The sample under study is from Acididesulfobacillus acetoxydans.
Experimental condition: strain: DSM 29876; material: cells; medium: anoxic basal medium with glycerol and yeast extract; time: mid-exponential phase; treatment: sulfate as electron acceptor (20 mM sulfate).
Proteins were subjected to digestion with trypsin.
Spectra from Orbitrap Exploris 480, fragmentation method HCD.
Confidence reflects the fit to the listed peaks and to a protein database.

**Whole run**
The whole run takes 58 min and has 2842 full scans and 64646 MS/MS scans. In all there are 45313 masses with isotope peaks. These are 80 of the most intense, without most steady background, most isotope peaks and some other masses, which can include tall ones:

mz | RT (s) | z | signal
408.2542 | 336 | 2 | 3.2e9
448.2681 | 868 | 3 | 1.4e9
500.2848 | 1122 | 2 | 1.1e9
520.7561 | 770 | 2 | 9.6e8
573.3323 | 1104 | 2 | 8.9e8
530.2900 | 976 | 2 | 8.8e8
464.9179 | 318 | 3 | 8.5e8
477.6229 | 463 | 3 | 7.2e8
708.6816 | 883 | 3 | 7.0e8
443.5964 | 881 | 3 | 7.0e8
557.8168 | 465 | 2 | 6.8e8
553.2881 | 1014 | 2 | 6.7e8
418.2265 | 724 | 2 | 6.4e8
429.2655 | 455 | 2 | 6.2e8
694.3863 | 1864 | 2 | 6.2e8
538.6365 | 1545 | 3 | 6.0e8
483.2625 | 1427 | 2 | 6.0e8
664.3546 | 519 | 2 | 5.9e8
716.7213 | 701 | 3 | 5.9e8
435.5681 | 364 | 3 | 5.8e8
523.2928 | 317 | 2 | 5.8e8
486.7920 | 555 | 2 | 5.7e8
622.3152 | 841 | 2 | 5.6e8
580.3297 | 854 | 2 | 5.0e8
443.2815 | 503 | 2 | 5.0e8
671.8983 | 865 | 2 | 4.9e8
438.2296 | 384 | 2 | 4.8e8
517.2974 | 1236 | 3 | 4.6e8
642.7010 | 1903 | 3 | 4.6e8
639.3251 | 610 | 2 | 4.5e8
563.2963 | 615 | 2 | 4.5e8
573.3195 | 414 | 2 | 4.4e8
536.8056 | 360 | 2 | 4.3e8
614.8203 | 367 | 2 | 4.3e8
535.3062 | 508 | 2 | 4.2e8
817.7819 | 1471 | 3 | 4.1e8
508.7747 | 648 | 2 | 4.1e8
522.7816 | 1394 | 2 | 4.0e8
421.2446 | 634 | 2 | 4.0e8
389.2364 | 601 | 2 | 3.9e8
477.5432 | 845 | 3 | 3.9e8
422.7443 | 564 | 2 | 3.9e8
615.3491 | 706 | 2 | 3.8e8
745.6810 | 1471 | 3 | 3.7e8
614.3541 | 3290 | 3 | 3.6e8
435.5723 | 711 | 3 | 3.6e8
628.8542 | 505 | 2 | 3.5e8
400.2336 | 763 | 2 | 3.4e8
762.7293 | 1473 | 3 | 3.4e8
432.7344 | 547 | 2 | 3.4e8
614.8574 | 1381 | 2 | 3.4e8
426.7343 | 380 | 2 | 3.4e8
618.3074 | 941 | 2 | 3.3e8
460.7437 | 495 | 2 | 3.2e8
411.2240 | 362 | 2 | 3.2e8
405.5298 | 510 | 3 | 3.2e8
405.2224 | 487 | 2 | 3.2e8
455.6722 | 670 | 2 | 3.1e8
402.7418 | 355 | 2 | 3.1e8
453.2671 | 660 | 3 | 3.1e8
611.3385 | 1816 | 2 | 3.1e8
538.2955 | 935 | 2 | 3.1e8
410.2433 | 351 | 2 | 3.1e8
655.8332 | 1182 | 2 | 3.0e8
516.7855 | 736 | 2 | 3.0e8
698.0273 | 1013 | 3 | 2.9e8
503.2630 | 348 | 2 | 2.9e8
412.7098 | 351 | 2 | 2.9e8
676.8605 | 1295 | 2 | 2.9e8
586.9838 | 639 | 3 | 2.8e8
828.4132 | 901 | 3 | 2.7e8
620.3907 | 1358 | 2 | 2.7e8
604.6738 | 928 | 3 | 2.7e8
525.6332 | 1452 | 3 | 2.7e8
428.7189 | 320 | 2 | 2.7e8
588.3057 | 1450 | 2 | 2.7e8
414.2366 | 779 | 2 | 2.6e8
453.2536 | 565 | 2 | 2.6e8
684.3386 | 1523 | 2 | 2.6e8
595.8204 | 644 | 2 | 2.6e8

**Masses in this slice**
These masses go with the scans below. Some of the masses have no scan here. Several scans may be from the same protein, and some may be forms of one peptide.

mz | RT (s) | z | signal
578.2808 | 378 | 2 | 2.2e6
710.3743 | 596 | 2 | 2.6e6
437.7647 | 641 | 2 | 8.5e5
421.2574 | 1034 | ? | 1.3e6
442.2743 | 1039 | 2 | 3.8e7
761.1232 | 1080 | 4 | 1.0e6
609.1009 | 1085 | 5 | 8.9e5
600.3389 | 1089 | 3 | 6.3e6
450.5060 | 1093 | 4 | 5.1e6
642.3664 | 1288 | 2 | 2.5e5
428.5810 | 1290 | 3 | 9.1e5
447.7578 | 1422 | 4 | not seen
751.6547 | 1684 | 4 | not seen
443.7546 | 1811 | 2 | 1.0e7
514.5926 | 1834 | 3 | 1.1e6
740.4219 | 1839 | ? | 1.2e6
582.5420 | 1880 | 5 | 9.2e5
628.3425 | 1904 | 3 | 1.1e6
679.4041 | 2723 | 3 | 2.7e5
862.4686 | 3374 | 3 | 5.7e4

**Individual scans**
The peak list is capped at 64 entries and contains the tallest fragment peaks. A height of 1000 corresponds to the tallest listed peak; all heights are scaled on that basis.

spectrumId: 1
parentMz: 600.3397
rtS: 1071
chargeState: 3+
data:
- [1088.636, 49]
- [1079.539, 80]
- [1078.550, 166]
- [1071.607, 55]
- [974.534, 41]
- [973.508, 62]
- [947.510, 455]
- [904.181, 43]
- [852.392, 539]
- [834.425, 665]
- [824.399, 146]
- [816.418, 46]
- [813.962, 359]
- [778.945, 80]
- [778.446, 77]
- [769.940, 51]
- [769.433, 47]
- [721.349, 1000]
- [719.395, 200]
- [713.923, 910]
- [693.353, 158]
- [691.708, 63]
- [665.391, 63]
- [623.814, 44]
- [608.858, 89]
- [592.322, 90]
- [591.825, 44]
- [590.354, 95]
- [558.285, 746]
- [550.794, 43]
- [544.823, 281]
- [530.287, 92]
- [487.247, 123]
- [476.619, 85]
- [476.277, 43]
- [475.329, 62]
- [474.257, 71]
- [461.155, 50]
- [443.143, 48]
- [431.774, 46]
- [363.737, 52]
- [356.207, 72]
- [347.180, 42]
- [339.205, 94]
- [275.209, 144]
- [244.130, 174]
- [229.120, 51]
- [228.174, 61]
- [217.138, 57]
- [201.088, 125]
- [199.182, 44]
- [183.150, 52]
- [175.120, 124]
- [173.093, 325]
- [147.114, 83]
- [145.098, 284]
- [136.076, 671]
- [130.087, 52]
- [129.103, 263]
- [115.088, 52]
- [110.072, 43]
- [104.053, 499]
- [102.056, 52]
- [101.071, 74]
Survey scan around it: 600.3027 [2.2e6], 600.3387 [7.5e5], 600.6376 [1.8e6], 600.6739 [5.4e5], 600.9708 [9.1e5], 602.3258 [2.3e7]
Proposed peptide: TAAEPLQPELPAHLRR (99%)
Source protein: glycerol-3-phosphate dehydrogenase (DEACI_1301, A0A8S0W2E3)
Fragment ions:
175.120: y1
431.774: y7 2+
1088.636: y9
544.823: y9 2+
608.858: y10 2+
665.391: y11 2+
713.923: y12 2+
778.446: y13 2+
813.962: y14 2+
173.093: b2
244.130: b3
1071.607: y9-NH3
769.433: y13-H2O 2+
693.353: b7-H2O
145.098: a2
339.205: int. PLQ
101.071: imm. Q
102.056: imm. E
110.072: imm. H
769.940: y13-H2O 2+ M+1
778.945: y13 2+ M+1
Apparently also in the isolation window: RQAMAYMLDEDTVKK/3 at m/z 600.30, with y1 147.114, y2 275.209, b3 356.207, y4 475.329, b4 487.247, b5 558.285, y5 590.354, y6 719.395, b6 721.349, y7 834.425, b7 852.392, y8 947.510, y9 1078.550

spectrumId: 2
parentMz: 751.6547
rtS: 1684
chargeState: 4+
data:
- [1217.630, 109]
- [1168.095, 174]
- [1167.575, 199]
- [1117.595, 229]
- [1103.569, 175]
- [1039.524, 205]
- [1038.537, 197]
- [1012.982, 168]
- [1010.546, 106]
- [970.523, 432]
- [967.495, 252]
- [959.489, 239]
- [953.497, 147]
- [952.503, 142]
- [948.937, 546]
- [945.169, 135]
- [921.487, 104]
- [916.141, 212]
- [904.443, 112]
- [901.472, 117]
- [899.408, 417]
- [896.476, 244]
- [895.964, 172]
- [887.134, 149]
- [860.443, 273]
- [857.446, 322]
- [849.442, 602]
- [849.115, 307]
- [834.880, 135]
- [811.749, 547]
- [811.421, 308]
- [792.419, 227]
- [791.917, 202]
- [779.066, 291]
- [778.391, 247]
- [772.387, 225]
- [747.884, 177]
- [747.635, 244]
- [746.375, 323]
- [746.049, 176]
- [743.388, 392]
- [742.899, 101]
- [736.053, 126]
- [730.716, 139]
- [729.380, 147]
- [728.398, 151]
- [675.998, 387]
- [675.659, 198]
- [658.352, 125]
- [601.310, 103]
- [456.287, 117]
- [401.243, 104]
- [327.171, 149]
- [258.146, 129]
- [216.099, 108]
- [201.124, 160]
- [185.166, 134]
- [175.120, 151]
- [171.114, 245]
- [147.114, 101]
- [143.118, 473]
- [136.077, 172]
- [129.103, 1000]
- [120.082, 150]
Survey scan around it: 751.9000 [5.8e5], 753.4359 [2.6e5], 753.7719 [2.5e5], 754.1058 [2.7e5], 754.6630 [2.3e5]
Proposed peptide: GISSILVEQGDLAHGTSSRFHGLLHSGAR selected as M+1 (85%); alternatively GISSILVEQ[Deamidated]GDLAHGTSSRFHGLLHSGAR (5%)
Source protein: glycerol-3-phosphate dehydrogenase (DEACI_1301, A0A8S0W2E3)
Fragment ions (best match):
175.120: y1
791.917: y15 2+
860.443: y16 2+
895.964: y17 2+
952.503: y18 2+
1038.537: y20 2+
778.391: y22 3+
811.421: y23 3+
849.115: y24 3+
171.114: b2
258.146: b3
327.171: b4-H2O
143.118: a2
216.099: int. SGA
401.243: int. ISSI
120.082: imm. F
792.419: y15 2+ M+1
811.749: y23 3+ M+1
849.442: y24 3+ M+1

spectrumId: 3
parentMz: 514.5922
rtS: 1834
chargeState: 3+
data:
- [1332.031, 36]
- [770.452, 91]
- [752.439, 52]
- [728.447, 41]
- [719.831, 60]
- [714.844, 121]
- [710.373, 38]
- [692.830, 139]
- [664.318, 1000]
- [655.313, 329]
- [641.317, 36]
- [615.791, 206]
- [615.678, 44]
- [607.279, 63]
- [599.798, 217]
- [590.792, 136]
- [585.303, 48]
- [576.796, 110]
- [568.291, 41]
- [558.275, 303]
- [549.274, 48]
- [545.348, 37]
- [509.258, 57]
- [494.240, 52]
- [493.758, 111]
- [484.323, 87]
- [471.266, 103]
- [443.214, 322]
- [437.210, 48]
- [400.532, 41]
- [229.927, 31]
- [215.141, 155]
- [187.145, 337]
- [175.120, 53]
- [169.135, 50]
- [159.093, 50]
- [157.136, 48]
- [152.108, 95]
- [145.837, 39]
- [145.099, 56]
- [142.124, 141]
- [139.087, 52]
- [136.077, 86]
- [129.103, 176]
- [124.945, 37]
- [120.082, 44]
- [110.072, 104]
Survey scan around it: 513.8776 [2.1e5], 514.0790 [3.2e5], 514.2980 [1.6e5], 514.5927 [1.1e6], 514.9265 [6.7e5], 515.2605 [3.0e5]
Proposed peptide: LTPDKVGGILAQYE and a calcium ion in place of two protons (+37.947 Da), position not fixed by the fragments (40%); alternatively something else (60%)
Source protein: NADH-quinone oxidoreductase subunit E-like (DEACI_0616, A0A8S0WX46), if the peptide is right
Fragment ions:
558.275: y10 2+
615.791: y11 2+
664.318: y12 2+
443.214: y12 3+
714.844: y13 2+
215.141: b2
549.274: y10-H2O 2+
607.279: y11-NH3 2+
655.313: y12-H2O 2+
187.145: a2
136.077: imm. Y

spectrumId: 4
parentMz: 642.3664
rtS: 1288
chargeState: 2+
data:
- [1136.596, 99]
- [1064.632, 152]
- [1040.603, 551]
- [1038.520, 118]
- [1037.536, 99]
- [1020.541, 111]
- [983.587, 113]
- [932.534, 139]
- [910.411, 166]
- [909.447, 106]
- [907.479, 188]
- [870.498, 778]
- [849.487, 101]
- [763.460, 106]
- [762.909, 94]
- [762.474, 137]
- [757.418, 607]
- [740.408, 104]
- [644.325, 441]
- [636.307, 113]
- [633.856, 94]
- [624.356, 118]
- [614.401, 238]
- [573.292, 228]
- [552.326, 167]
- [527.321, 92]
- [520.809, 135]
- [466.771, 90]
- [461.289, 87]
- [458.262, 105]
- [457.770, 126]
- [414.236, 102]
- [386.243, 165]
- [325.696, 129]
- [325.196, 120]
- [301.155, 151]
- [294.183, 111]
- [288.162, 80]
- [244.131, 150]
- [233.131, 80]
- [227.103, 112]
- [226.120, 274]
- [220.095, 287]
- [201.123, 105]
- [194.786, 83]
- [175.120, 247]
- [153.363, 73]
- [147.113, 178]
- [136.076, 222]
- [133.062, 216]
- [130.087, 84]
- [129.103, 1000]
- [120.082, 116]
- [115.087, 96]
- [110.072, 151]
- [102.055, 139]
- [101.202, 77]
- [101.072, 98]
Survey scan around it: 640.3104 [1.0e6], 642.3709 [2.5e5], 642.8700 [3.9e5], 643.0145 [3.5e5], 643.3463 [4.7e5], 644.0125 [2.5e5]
Proposed peptide: DKGILLAFNHR (99%)
Source protein: glycerol-3-phosphate dehydrogenase (DEACI_1301, A0A8S0W2E3)
Fragment ions:
175.120: y1
573.292: y4
644.325: y5
757.418: y6
870.498: y7
983.587: y8
1040.603: y9
520.809: y9 2+
244.131: b2
301.155: b3
414.236: b4
527.321: b5
226.120: b2-H2O
227.103: b2-NH3
386.243: a4
633.856: precursor-NH3 2+
110.072: imm. H
120.082: imm. F

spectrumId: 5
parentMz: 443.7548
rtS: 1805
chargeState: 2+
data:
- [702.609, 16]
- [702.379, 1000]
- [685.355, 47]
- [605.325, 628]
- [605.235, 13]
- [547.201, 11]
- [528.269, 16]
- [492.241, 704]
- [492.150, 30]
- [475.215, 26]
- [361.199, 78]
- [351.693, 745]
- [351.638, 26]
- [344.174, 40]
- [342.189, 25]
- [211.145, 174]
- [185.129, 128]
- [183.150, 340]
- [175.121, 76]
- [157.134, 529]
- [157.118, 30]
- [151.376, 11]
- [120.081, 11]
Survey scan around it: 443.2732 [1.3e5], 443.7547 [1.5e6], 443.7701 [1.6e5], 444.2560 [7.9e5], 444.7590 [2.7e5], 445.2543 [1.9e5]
Proposed peptide: ALPLMWR (99%)
Source protein: glycerol-3-phosphate dehydrogenase (DEACI_1301, A0A8S0W2E3)
Fragment ions:
175.121: y1
361.199: y2
492.241: y3
605.325: y4
702.379: y5
351.693: y5 2+
185.129: b2
344.174: y2-NH3
475.215: y3-NH3
685.355: y5-NH3
157.134: a2
183.150: int. LP-CO
211.145: int. LP
342.189: int. PLM
528.269: int. PLMW

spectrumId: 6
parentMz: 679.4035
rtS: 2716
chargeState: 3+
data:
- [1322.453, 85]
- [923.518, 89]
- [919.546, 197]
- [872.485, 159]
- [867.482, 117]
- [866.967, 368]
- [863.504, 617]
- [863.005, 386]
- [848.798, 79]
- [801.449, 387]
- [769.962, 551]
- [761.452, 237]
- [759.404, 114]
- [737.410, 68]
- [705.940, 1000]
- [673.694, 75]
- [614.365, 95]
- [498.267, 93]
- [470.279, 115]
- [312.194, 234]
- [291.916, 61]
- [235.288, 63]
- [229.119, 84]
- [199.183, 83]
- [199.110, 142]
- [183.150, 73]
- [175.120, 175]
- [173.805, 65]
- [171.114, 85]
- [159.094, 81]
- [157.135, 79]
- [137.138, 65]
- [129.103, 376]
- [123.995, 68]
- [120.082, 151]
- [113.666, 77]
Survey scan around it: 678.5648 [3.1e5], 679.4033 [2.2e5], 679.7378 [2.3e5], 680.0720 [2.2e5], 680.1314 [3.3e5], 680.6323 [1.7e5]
Proposed peptide: TPLWQPGTLLAGFRLPLR (90%)
Source protein: Aerobic-type carbon monoxide dehydrogenase, middle subunit CoxM/CutM-like protein (DEACI_0283, A0A8S0X176)
Fragment ions:
175.120: y1
705.940: y13 2+
769.962: y14 2+
863.005: y15 2+
919.546: y16 2+
199.110: b2
312.194: b3
498.267: b4
761.452: y14-NH3 2+
171.114: a2
470.279: a4
120.082: imm. F
159.094: imm. W
863.504: y15 2+ M+1

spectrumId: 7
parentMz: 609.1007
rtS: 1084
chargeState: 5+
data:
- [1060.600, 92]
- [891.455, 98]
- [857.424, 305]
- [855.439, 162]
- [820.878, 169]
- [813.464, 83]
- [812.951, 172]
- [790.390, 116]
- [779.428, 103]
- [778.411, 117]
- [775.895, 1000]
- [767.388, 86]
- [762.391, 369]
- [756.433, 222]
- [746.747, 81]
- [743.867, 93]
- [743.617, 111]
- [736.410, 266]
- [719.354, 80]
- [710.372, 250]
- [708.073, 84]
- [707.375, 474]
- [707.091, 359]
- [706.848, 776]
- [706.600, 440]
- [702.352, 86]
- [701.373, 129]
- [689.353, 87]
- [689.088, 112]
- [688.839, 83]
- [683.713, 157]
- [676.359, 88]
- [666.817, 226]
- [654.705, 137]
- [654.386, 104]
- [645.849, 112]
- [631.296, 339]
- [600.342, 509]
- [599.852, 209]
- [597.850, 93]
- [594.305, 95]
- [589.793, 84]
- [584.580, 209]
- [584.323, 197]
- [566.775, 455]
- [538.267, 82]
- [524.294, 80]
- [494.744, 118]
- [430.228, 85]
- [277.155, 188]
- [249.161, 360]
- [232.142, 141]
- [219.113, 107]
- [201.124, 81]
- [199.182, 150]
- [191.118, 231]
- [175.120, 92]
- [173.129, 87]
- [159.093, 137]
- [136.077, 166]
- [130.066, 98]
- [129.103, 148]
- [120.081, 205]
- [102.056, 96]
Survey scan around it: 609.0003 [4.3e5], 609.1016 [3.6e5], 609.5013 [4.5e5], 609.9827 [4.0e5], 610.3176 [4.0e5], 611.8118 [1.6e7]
Proposed peptide: AFAGVRPLHRSDSEWAEGSEGGRVEEGR (90%)
Source protein: glycerol-3-phosphate dehydrogenase (DEACI_1301, A0A8S0W2E3)
Fragment ions:
175.120: y1
232.142: y2
430.228: y8 2+
494.744: y9 2+
538.267: y10 2+
566.775: y11 2+
631.296: y12 2+
666.817: y13 2+
219.113: b2
762.391: b14 2+
855.439: b15 2+
594.305: b16 3+
584.323: b6-H2O
645.849: b12-NH3 2+
689.353: b13-NH3 2+
191.118: a2
102.056: imm. E
120.081: imm. F
159.093: imm. W

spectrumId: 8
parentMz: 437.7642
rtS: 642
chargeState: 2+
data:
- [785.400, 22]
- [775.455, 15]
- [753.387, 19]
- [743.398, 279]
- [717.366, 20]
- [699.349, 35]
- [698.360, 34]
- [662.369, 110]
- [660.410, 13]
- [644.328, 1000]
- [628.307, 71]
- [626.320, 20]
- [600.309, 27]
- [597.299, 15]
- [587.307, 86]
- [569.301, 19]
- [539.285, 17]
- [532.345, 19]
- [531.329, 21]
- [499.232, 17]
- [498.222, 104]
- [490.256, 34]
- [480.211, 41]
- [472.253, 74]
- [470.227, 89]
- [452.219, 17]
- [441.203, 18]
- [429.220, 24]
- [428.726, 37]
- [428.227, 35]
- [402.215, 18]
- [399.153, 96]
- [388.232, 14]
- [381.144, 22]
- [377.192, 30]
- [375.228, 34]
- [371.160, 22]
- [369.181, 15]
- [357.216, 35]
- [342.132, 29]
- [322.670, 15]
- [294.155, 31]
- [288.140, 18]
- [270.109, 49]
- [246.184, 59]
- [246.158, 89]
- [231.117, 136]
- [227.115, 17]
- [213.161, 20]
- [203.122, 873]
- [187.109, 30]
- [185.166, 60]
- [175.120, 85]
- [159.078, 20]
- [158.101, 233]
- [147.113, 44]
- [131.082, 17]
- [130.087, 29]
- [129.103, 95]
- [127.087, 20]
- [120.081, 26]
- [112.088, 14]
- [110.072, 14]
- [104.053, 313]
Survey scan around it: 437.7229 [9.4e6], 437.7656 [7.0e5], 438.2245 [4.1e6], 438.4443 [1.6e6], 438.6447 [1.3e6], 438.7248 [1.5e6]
Proposed peptide: VIMDKIR (60%); alternatively something else (40%)
Source protein: DeoR-type HTH domain protein (DEACI_1560, A0A8S0XWA7), if the peptide is right
Fragment ions:
175.120: y1
531.329: y4
662.369: y5
775.455: y6
388.232: y6 2+
213.161: b2
185.166: a2
104.053: imm. M
112.088: imm. R-NH3
Apparently also in the isolation window: MVGPDEVK/2 at m/z 437.72, with y1 147.113, b2 231.117, y2 246.184, b3 288.140, y3 375.228, y4 490.256, y5 587.307, y6 644.328, y7 743.398

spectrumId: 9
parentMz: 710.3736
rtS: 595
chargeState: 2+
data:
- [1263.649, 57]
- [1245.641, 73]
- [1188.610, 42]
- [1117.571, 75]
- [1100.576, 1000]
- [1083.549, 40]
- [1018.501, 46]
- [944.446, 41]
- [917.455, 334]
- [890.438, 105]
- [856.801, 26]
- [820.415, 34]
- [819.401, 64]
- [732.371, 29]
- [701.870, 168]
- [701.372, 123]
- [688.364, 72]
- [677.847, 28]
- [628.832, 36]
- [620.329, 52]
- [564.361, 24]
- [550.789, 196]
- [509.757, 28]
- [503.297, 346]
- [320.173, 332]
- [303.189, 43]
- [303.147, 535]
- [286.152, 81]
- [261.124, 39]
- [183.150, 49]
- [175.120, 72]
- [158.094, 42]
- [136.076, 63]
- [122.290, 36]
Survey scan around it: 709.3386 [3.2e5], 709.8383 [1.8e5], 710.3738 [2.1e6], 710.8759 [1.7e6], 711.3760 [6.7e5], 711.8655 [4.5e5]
Proposed peptide: YRPIASNDTVAGR (99%)
Source protein: OmpA protein (DEACI_2045, A0A8S0VYM5)
Fragment ions:
175.120: y1
503.297: y5
732.371: y7
819.401: y8
890.438: y9
1100.576: y11
550.789: y11 2+
320.173: b2
917.455: b8
1018.501: b9
509.757: b9 2+
1117.571: b10
1188.610: b11
1245.641: b12
158.094: y1-NH3
286.152: y3-NH3
1083.549: y11-NH3
620.329: y12-NH3 2+
303.147: b2-NH3
701.372: precursor-H2O 2+
701.870: precursor-NH3 2+
136.076: imm. Y

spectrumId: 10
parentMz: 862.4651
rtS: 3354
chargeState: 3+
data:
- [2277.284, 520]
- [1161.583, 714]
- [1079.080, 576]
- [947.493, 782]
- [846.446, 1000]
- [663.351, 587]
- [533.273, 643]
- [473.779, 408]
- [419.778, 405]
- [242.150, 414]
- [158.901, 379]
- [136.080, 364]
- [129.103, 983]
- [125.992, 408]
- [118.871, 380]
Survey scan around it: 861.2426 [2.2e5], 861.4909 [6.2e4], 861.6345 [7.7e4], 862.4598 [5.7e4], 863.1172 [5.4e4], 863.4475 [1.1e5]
Proposed peptide: unknown

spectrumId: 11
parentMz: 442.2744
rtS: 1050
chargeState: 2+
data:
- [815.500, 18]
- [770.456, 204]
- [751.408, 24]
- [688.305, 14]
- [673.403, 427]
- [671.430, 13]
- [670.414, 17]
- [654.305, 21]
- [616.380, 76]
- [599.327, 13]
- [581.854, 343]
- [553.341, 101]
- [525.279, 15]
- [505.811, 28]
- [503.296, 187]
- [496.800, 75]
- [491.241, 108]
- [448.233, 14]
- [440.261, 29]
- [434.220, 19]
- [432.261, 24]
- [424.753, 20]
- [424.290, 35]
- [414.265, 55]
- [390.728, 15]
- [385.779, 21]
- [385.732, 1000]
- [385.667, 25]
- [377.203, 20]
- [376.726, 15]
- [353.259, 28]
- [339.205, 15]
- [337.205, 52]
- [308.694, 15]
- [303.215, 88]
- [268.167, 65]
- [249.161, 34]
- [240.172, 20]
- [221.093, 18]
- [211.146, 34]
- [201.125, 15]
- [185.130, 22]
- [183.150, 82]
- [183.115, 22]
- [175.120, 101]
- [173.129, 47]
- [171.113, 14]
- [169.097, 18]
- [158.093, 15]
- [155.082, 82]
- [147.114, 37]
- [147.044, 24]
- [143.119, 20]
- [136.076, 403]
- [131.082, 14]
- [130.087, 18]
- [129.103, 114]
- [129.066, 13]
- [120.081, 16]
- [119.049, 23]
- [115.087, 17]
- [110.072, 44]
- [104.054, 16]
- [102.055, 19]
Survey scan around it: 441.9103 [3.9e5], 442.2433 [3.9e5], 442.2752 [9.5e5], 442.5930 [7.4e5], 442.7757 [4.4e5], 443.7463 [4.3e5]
Proposed peptide: LPGIAEKR (99%)
Source protein: glycerol-3-phosphate dehydrogenase (DEACI_1301, A0A8S0W2E3)
Fragment ions:
175.120: y1
303.215: y2
432.261: y3
503.296: y4
616.380: y5
308.694: y5 2+
673.403: y6
337.205: y6 2+
770.456: y7
385.732: y7 2+
211.146: b2
268.167: b3
158.093: y1-NH3
376.726: y7-H2O 2+
183.150: a2
240.172: a3
143.119: int. GI-CO
155.082: int. PG
171.113: int. GI
185.130: int. IA
339.205: int. PGIA
102.055: imm. E

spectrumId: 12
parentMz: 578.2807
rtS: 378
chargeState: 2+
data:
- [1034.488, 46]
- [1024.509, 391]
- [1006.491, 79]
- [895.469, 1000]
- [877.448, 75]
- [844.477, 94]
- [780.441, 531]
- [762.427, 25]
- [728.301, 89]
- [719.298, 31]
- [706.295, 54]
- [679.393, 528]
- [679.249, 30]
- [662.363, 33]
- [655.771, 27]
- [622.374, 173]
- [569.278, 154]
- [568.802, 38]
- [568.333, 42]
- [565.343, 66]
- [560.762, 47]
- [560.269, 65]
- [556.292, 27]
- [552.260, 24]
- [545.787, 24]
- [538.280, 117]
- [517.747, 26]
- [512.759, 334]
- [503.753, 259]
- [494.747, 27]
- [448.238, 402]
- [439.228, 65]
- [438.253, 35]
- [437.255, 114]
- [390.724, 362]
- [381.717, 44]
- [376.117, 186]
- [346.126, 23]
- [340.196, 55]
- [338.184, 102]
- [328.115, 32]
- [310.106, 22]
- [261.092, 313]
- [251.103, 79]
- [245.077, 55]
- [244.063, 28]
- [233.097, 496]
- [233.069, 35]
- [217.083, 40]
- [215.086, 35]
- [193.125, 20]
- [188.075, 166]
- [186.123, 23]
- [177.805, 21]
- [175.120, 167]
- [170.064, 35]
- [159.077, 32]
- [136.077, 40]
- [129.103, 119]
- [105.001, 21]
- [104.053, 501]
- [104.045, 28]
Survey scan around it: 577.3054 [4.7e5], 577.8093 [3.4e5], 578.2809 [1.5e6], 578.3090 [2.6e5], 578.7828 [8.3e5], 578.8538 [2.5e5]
Proposed peptide: MEDTGGKVYR (99%)
Source protein: Probable nicotinate-nucleotide adenylyltransferase (nadD, A0A8S0XUG5)
Fragment ions:
175.120: y1
338.184: y2
437.255: y3
565.343: y4
622.374: y5
679.393: y6
340.196: y6 2+
780.441: y7
390.724: y7 2+
895.469: y8
448.238: y8 2+
1024.509: y9
512.759: y9 2+
261.092: b2
376.117: b3
719.298: b7
662.363: y6-NH3
762.427: y7-H2O
381.717: y7-H2O 2+
877.448: y8-H2O
439.228: y8-H2O 2+
1006.491: y9-H2O
503.753: y9-H2O 2+
233.097: a2
569.278: precursor-H2O 2+
159.077: int. TG
186.123: int. GK
217.083: int. DT
245.077: int. ED
328.115: int. EDT-H2O
346.126: int. EDT
104.053: imm. M
136.077: imm. Y

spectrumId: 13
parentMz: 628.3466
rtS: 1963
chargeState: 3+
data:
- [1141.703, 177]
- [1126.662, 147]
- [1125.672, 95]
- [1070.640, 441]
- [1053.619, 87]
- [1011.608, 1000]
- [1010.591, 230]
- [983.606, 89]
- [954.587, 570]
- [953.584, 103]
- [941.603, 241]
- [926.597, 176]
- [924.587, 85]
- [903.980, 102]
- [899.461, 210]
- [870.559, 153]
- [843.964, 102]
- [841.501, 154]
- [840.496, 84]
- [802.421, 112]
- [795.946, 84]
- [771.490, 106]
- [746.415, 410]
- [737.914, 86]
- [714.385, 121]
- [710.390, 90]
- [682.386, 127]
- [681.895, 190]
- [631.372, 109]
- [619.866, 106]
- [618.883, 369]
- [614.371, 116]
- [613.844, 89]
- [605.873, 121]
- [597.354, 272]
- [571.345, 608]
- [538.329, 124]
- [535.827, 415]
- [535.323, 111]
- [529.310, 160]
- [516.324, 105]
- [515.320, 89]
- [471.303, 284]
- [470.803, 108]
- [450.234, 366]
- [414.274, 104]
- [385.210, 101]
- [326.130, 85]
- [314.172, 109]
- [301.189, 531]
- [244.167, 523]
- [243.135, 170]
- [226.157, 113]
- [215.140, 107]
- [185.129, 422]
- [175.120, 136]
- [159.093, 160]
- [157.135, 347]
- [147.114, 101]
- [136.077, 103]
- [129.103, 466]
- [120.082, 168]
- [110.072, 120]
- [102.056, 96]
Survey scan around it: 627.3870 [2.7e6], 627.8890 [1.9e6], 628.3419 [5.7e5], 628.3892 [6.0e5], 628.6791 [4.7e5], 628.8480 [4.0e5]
Proposed peptide: ATNVVRILAADGNISPDR selected as M+1 (25%); alternatively ATN[Deamidated]VVRILAADGNISPDR (5%); alternatively something else (70%)
Source protein: OmpA protein (DEACI_2045, A0A8S0VYM5), if the peptide is right
Fragment ions (best match):
175.120: y1

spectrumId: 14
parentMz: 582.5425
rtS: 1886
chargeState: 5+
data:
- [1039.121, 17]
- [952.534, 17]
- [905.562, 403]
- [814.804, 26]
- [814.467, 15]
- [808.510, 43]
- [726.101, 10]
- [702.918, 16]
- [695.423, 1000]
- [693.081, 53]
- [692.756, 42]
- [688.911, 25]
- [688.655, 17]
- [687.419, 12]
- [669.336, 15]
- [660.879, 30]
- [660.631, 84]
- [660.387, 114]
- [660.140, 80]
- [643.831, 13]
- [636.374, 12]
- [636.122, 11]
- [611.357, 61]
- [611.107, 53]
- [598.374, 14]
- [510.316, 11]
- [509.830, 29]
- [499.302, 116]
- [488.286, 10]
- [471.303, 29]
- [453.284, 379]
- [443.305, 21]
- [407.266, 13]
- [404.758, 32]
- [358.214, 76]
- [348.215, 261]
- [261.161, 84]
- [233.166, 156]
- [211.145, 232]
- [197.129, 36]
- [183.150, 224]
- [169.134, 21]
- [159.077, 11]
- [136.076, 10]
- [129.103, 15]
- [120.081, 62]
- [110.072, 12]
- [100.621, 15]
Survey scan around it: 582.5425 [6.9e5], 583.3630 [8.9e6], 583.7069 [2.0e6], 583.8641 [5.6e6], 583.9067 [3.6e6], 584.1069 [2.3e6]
Proposed peptide: TGIPVHEVPLEEALKREPLLAKEALR (60%); alternatively something else (40%)
Source protein: glycerol-3-phosphate dehydrogenase (DEACI_1301, A0A8S0W2E3), if the peptide is right
Fragment ions:
488.286: y4
687.419: y6
660.387: y17 3+
692.756: y18 3+
814.467: y21 3+
159.077: b2
598.374: y5-H2O
110.072: imm. H
814.804: y21 3+ M+1
Apparently also in the isolation window: FLPLPVPQVR/2 at m/z 583.36, with b2 261.161, b3 358.214, y4 499.302, y6 695.423, y7 808.510, y8 905.562

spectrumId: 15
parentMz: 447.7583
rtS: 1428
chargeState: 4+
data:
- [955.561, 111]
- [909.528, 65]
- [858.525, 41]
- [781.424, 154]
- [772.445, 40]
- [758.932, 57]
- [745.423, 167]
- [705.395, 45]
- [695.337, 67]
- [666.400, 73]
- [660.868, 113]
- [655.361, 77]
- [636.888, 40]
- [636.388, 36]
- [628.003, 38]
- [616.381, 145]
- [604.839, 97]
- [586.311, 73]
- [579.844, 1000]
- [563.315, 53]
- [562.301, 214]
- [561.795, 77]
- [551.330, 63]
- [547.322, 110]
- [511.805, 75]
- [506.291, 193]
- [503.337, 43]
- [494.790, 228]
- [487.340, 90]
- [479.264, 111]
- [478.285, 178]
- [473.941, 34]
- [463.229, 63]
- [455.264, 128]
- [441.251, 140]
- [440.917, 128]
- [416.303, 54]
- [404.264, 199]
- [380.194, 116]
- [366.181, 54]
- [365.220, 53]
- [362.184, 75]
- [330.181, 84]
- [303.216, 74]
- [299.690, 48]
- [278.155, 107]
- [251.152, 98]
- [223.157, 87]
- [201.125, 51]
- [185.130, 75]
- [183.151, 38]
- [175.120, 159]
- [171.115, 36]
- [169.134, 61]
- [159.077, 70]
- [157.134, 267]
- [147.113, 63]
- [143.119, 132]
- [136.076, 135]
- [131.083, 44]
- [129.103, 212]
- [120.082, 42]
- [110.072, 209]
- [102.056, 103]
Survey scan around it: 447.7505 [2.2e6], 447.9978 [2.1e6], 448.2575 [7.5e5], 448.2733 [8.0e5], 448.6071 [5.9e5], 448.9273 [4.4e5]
Proposed peptide: TGIPVHEVPLEEALKR (99%)
Source protein: glycerol-3-phosphate dehydrogenase (DEACI_1301, A0A8S0W2E3)
Fragment ions:
175.120: y1
303.216: y2
416.303: y3
487.340: y4
616.381: y5
745.423: y6
955.561: y8
478.285: y8 2+
660.868: y11 2+
440.917: y11 3+
473.941: y12 3+
758.932: y13 2+
506.291: y13 3+
159.077: b2
299.690: y5-H2O 2+
131.083: a2
366.181: int. VHE
463.229: int. PVHE
562.301: int. PVHEV
102.056: imm. E
110.072: imm. H
441.251: y11 3+ M+1
Apparently also in the isolation window: HIEVTDALKDYVTKR/4 at m/z 447.75, with b2 251.152, b3 380.194, y3 404.264, b4 479.264, y4 503.337, y5 666.400, b6 695.337, y6 781.424

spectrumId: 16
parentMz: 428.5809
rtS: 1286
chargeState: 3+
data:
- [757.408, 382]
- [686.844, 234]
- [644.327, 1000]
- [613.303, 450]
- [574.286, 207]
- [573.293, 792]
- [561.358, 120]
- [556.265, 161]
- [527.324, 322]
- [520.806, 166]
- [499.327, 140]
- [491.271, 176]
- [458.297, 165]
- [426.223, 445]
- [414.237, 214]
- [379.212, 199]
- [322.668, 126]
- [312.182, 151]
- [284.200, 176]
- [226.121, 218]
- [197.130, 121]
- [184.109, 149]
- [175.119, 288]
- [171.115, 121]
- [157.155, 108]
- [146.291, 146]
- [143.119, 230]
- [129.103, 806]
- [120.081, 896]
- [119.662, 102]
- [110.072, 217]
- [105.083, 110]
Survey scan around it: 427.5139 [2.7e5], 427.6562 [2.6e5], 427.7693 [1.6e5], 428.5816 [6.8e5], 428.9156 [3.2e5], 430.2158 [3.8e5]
The same neutral mass as scan 4, in a different charge state and at about the same time. The peaks in common include that scan's b4, b5, y1, y4, y5, y6 and y9 2+.
Proposed peptide: DKGILLAFNHR (99%)
Source protein: glycerol-3-phosphate dehydrogenase (DEACI_1301, A0A8S0W2E3)
Fragment ions:
175.119: y1
312.182: y2
426.223: y3
573.293: y4
644.327: y5
322.668: y5 2+
757.408: y6
379.212: y6 2+
520.806: y9 2+
414.237: b4
527.324: b5
556.265: y4-NH3
226.121: b2-H2O
499.327: a5
143.119: int. GI-CO
171.115: int. GI
284.200: int. GIL
110.072: imm. H
120.081: imm. F

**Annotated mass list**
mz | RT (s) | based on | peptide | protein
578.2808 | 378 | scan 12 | MEDTGGKVYR | nadD
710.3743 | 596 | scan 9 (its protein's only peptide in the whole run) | YRPIASNDTVAGR | OmpA protein (A0A8S0VYM5) (rests on one peptide)
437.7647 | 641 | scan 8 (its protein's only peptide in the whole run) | VIMDKIR (uncertain) | DeoR-type HTH domain protein (A0A8S0XWA7), if the peptide is right (rests on one peptide)
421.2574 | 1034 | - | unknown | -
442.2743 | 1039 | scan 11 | LPGIAEKR | glycerol-3-phosphate dehydrogenase (A0A8S0W2E3)
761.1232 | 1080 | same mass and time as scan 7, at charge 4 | AFAGVRPLHRSDSEWAEGSEGGRVEEGR | glycerol-3-phosphate dehydrogenase (A0A8S0W2E3)
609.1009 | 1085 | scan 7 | AFAGVRPLHRSDSEWAEGSEGGRVEEGR | glycerol-3-phosphate dehydrogenase (A0A8S0W2E3)
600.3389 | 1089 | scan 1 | TAAEPLQPELPAHLRR | glycerol-3-phosphate dehydrogenase (A0A8S0W2E3)
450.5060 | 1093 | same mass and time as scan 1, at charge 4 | TAAEPLQPELPAHLRR | glycerol-3-phosphate dehydrogenase (A0A8S0W2E3)
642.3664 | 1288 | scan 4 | DKGILLAFNHR | glycerol-3-phosphate dehydrogenase (A0A8S0W2E3)
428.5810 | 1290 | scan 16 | DKGILLAFNHR | glycerol-3-phosphate dehydrogenase (A0A8S0W2E3)
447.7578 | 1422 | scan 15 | TGIPVHEVPLEEALKR | glycerol-3-phosphate dehydrogenase (A0A8S0W2E3)
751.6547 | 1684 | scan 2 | GISSILVEQGDLAHGTSSRFHGLLHSGAR selected as M+1 | glycerol-3-phosphate dehydrogenase (A0A8S0W2E3)
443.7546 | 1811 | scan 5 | ALPLMWR | glycerol-3-phosphate dehydrogenase (A0A8S0W2E3)
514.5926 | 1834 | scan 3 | LTPDKVGGILAQYE with a calcium ion in place of two protons (+37.947 Da) (unlocalised) (only a guess) | NADH-quinone oxidoreductase subunit E-like (A0A8S0WX46), if the peptide is right
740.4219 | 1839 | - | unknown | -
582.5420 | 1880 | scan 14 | TGIPVHEVPLEEALKREPLLAKEALR (uncertain) | glycerol-3-phosphate dehydrogenase (A0A8S0W2E3), if the peptide is right
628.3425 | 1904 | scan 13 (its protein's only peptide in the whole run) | ATNVVRILAADGNISPDR selected as M+1 (only a guess) | OmpA protein (A0A8S0VYM5), if the peptide is right (rests on one peptide)
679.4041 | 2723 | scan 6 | TPLWQPGTLLAGFRLPLR | Aerobic-type carbon monoxide dehydrogenase, middle subunit CoxM/CutM-like protein (A0A8S0X176)
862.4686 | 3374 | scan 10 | unknown | -

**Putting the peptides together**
- Scans 1, 2, 4, 5, 7, 11, 15 and 16: 7 peptides of glycerol-3-phosphate dehydrogenase (DEACI_1301, A0A8S0W2E3). These scans cover residues 28-56, 111-126, 226-236, 294-301, 305-332, 388-403 and 488-494 of its 549 residues. Scan 14 may belong here too.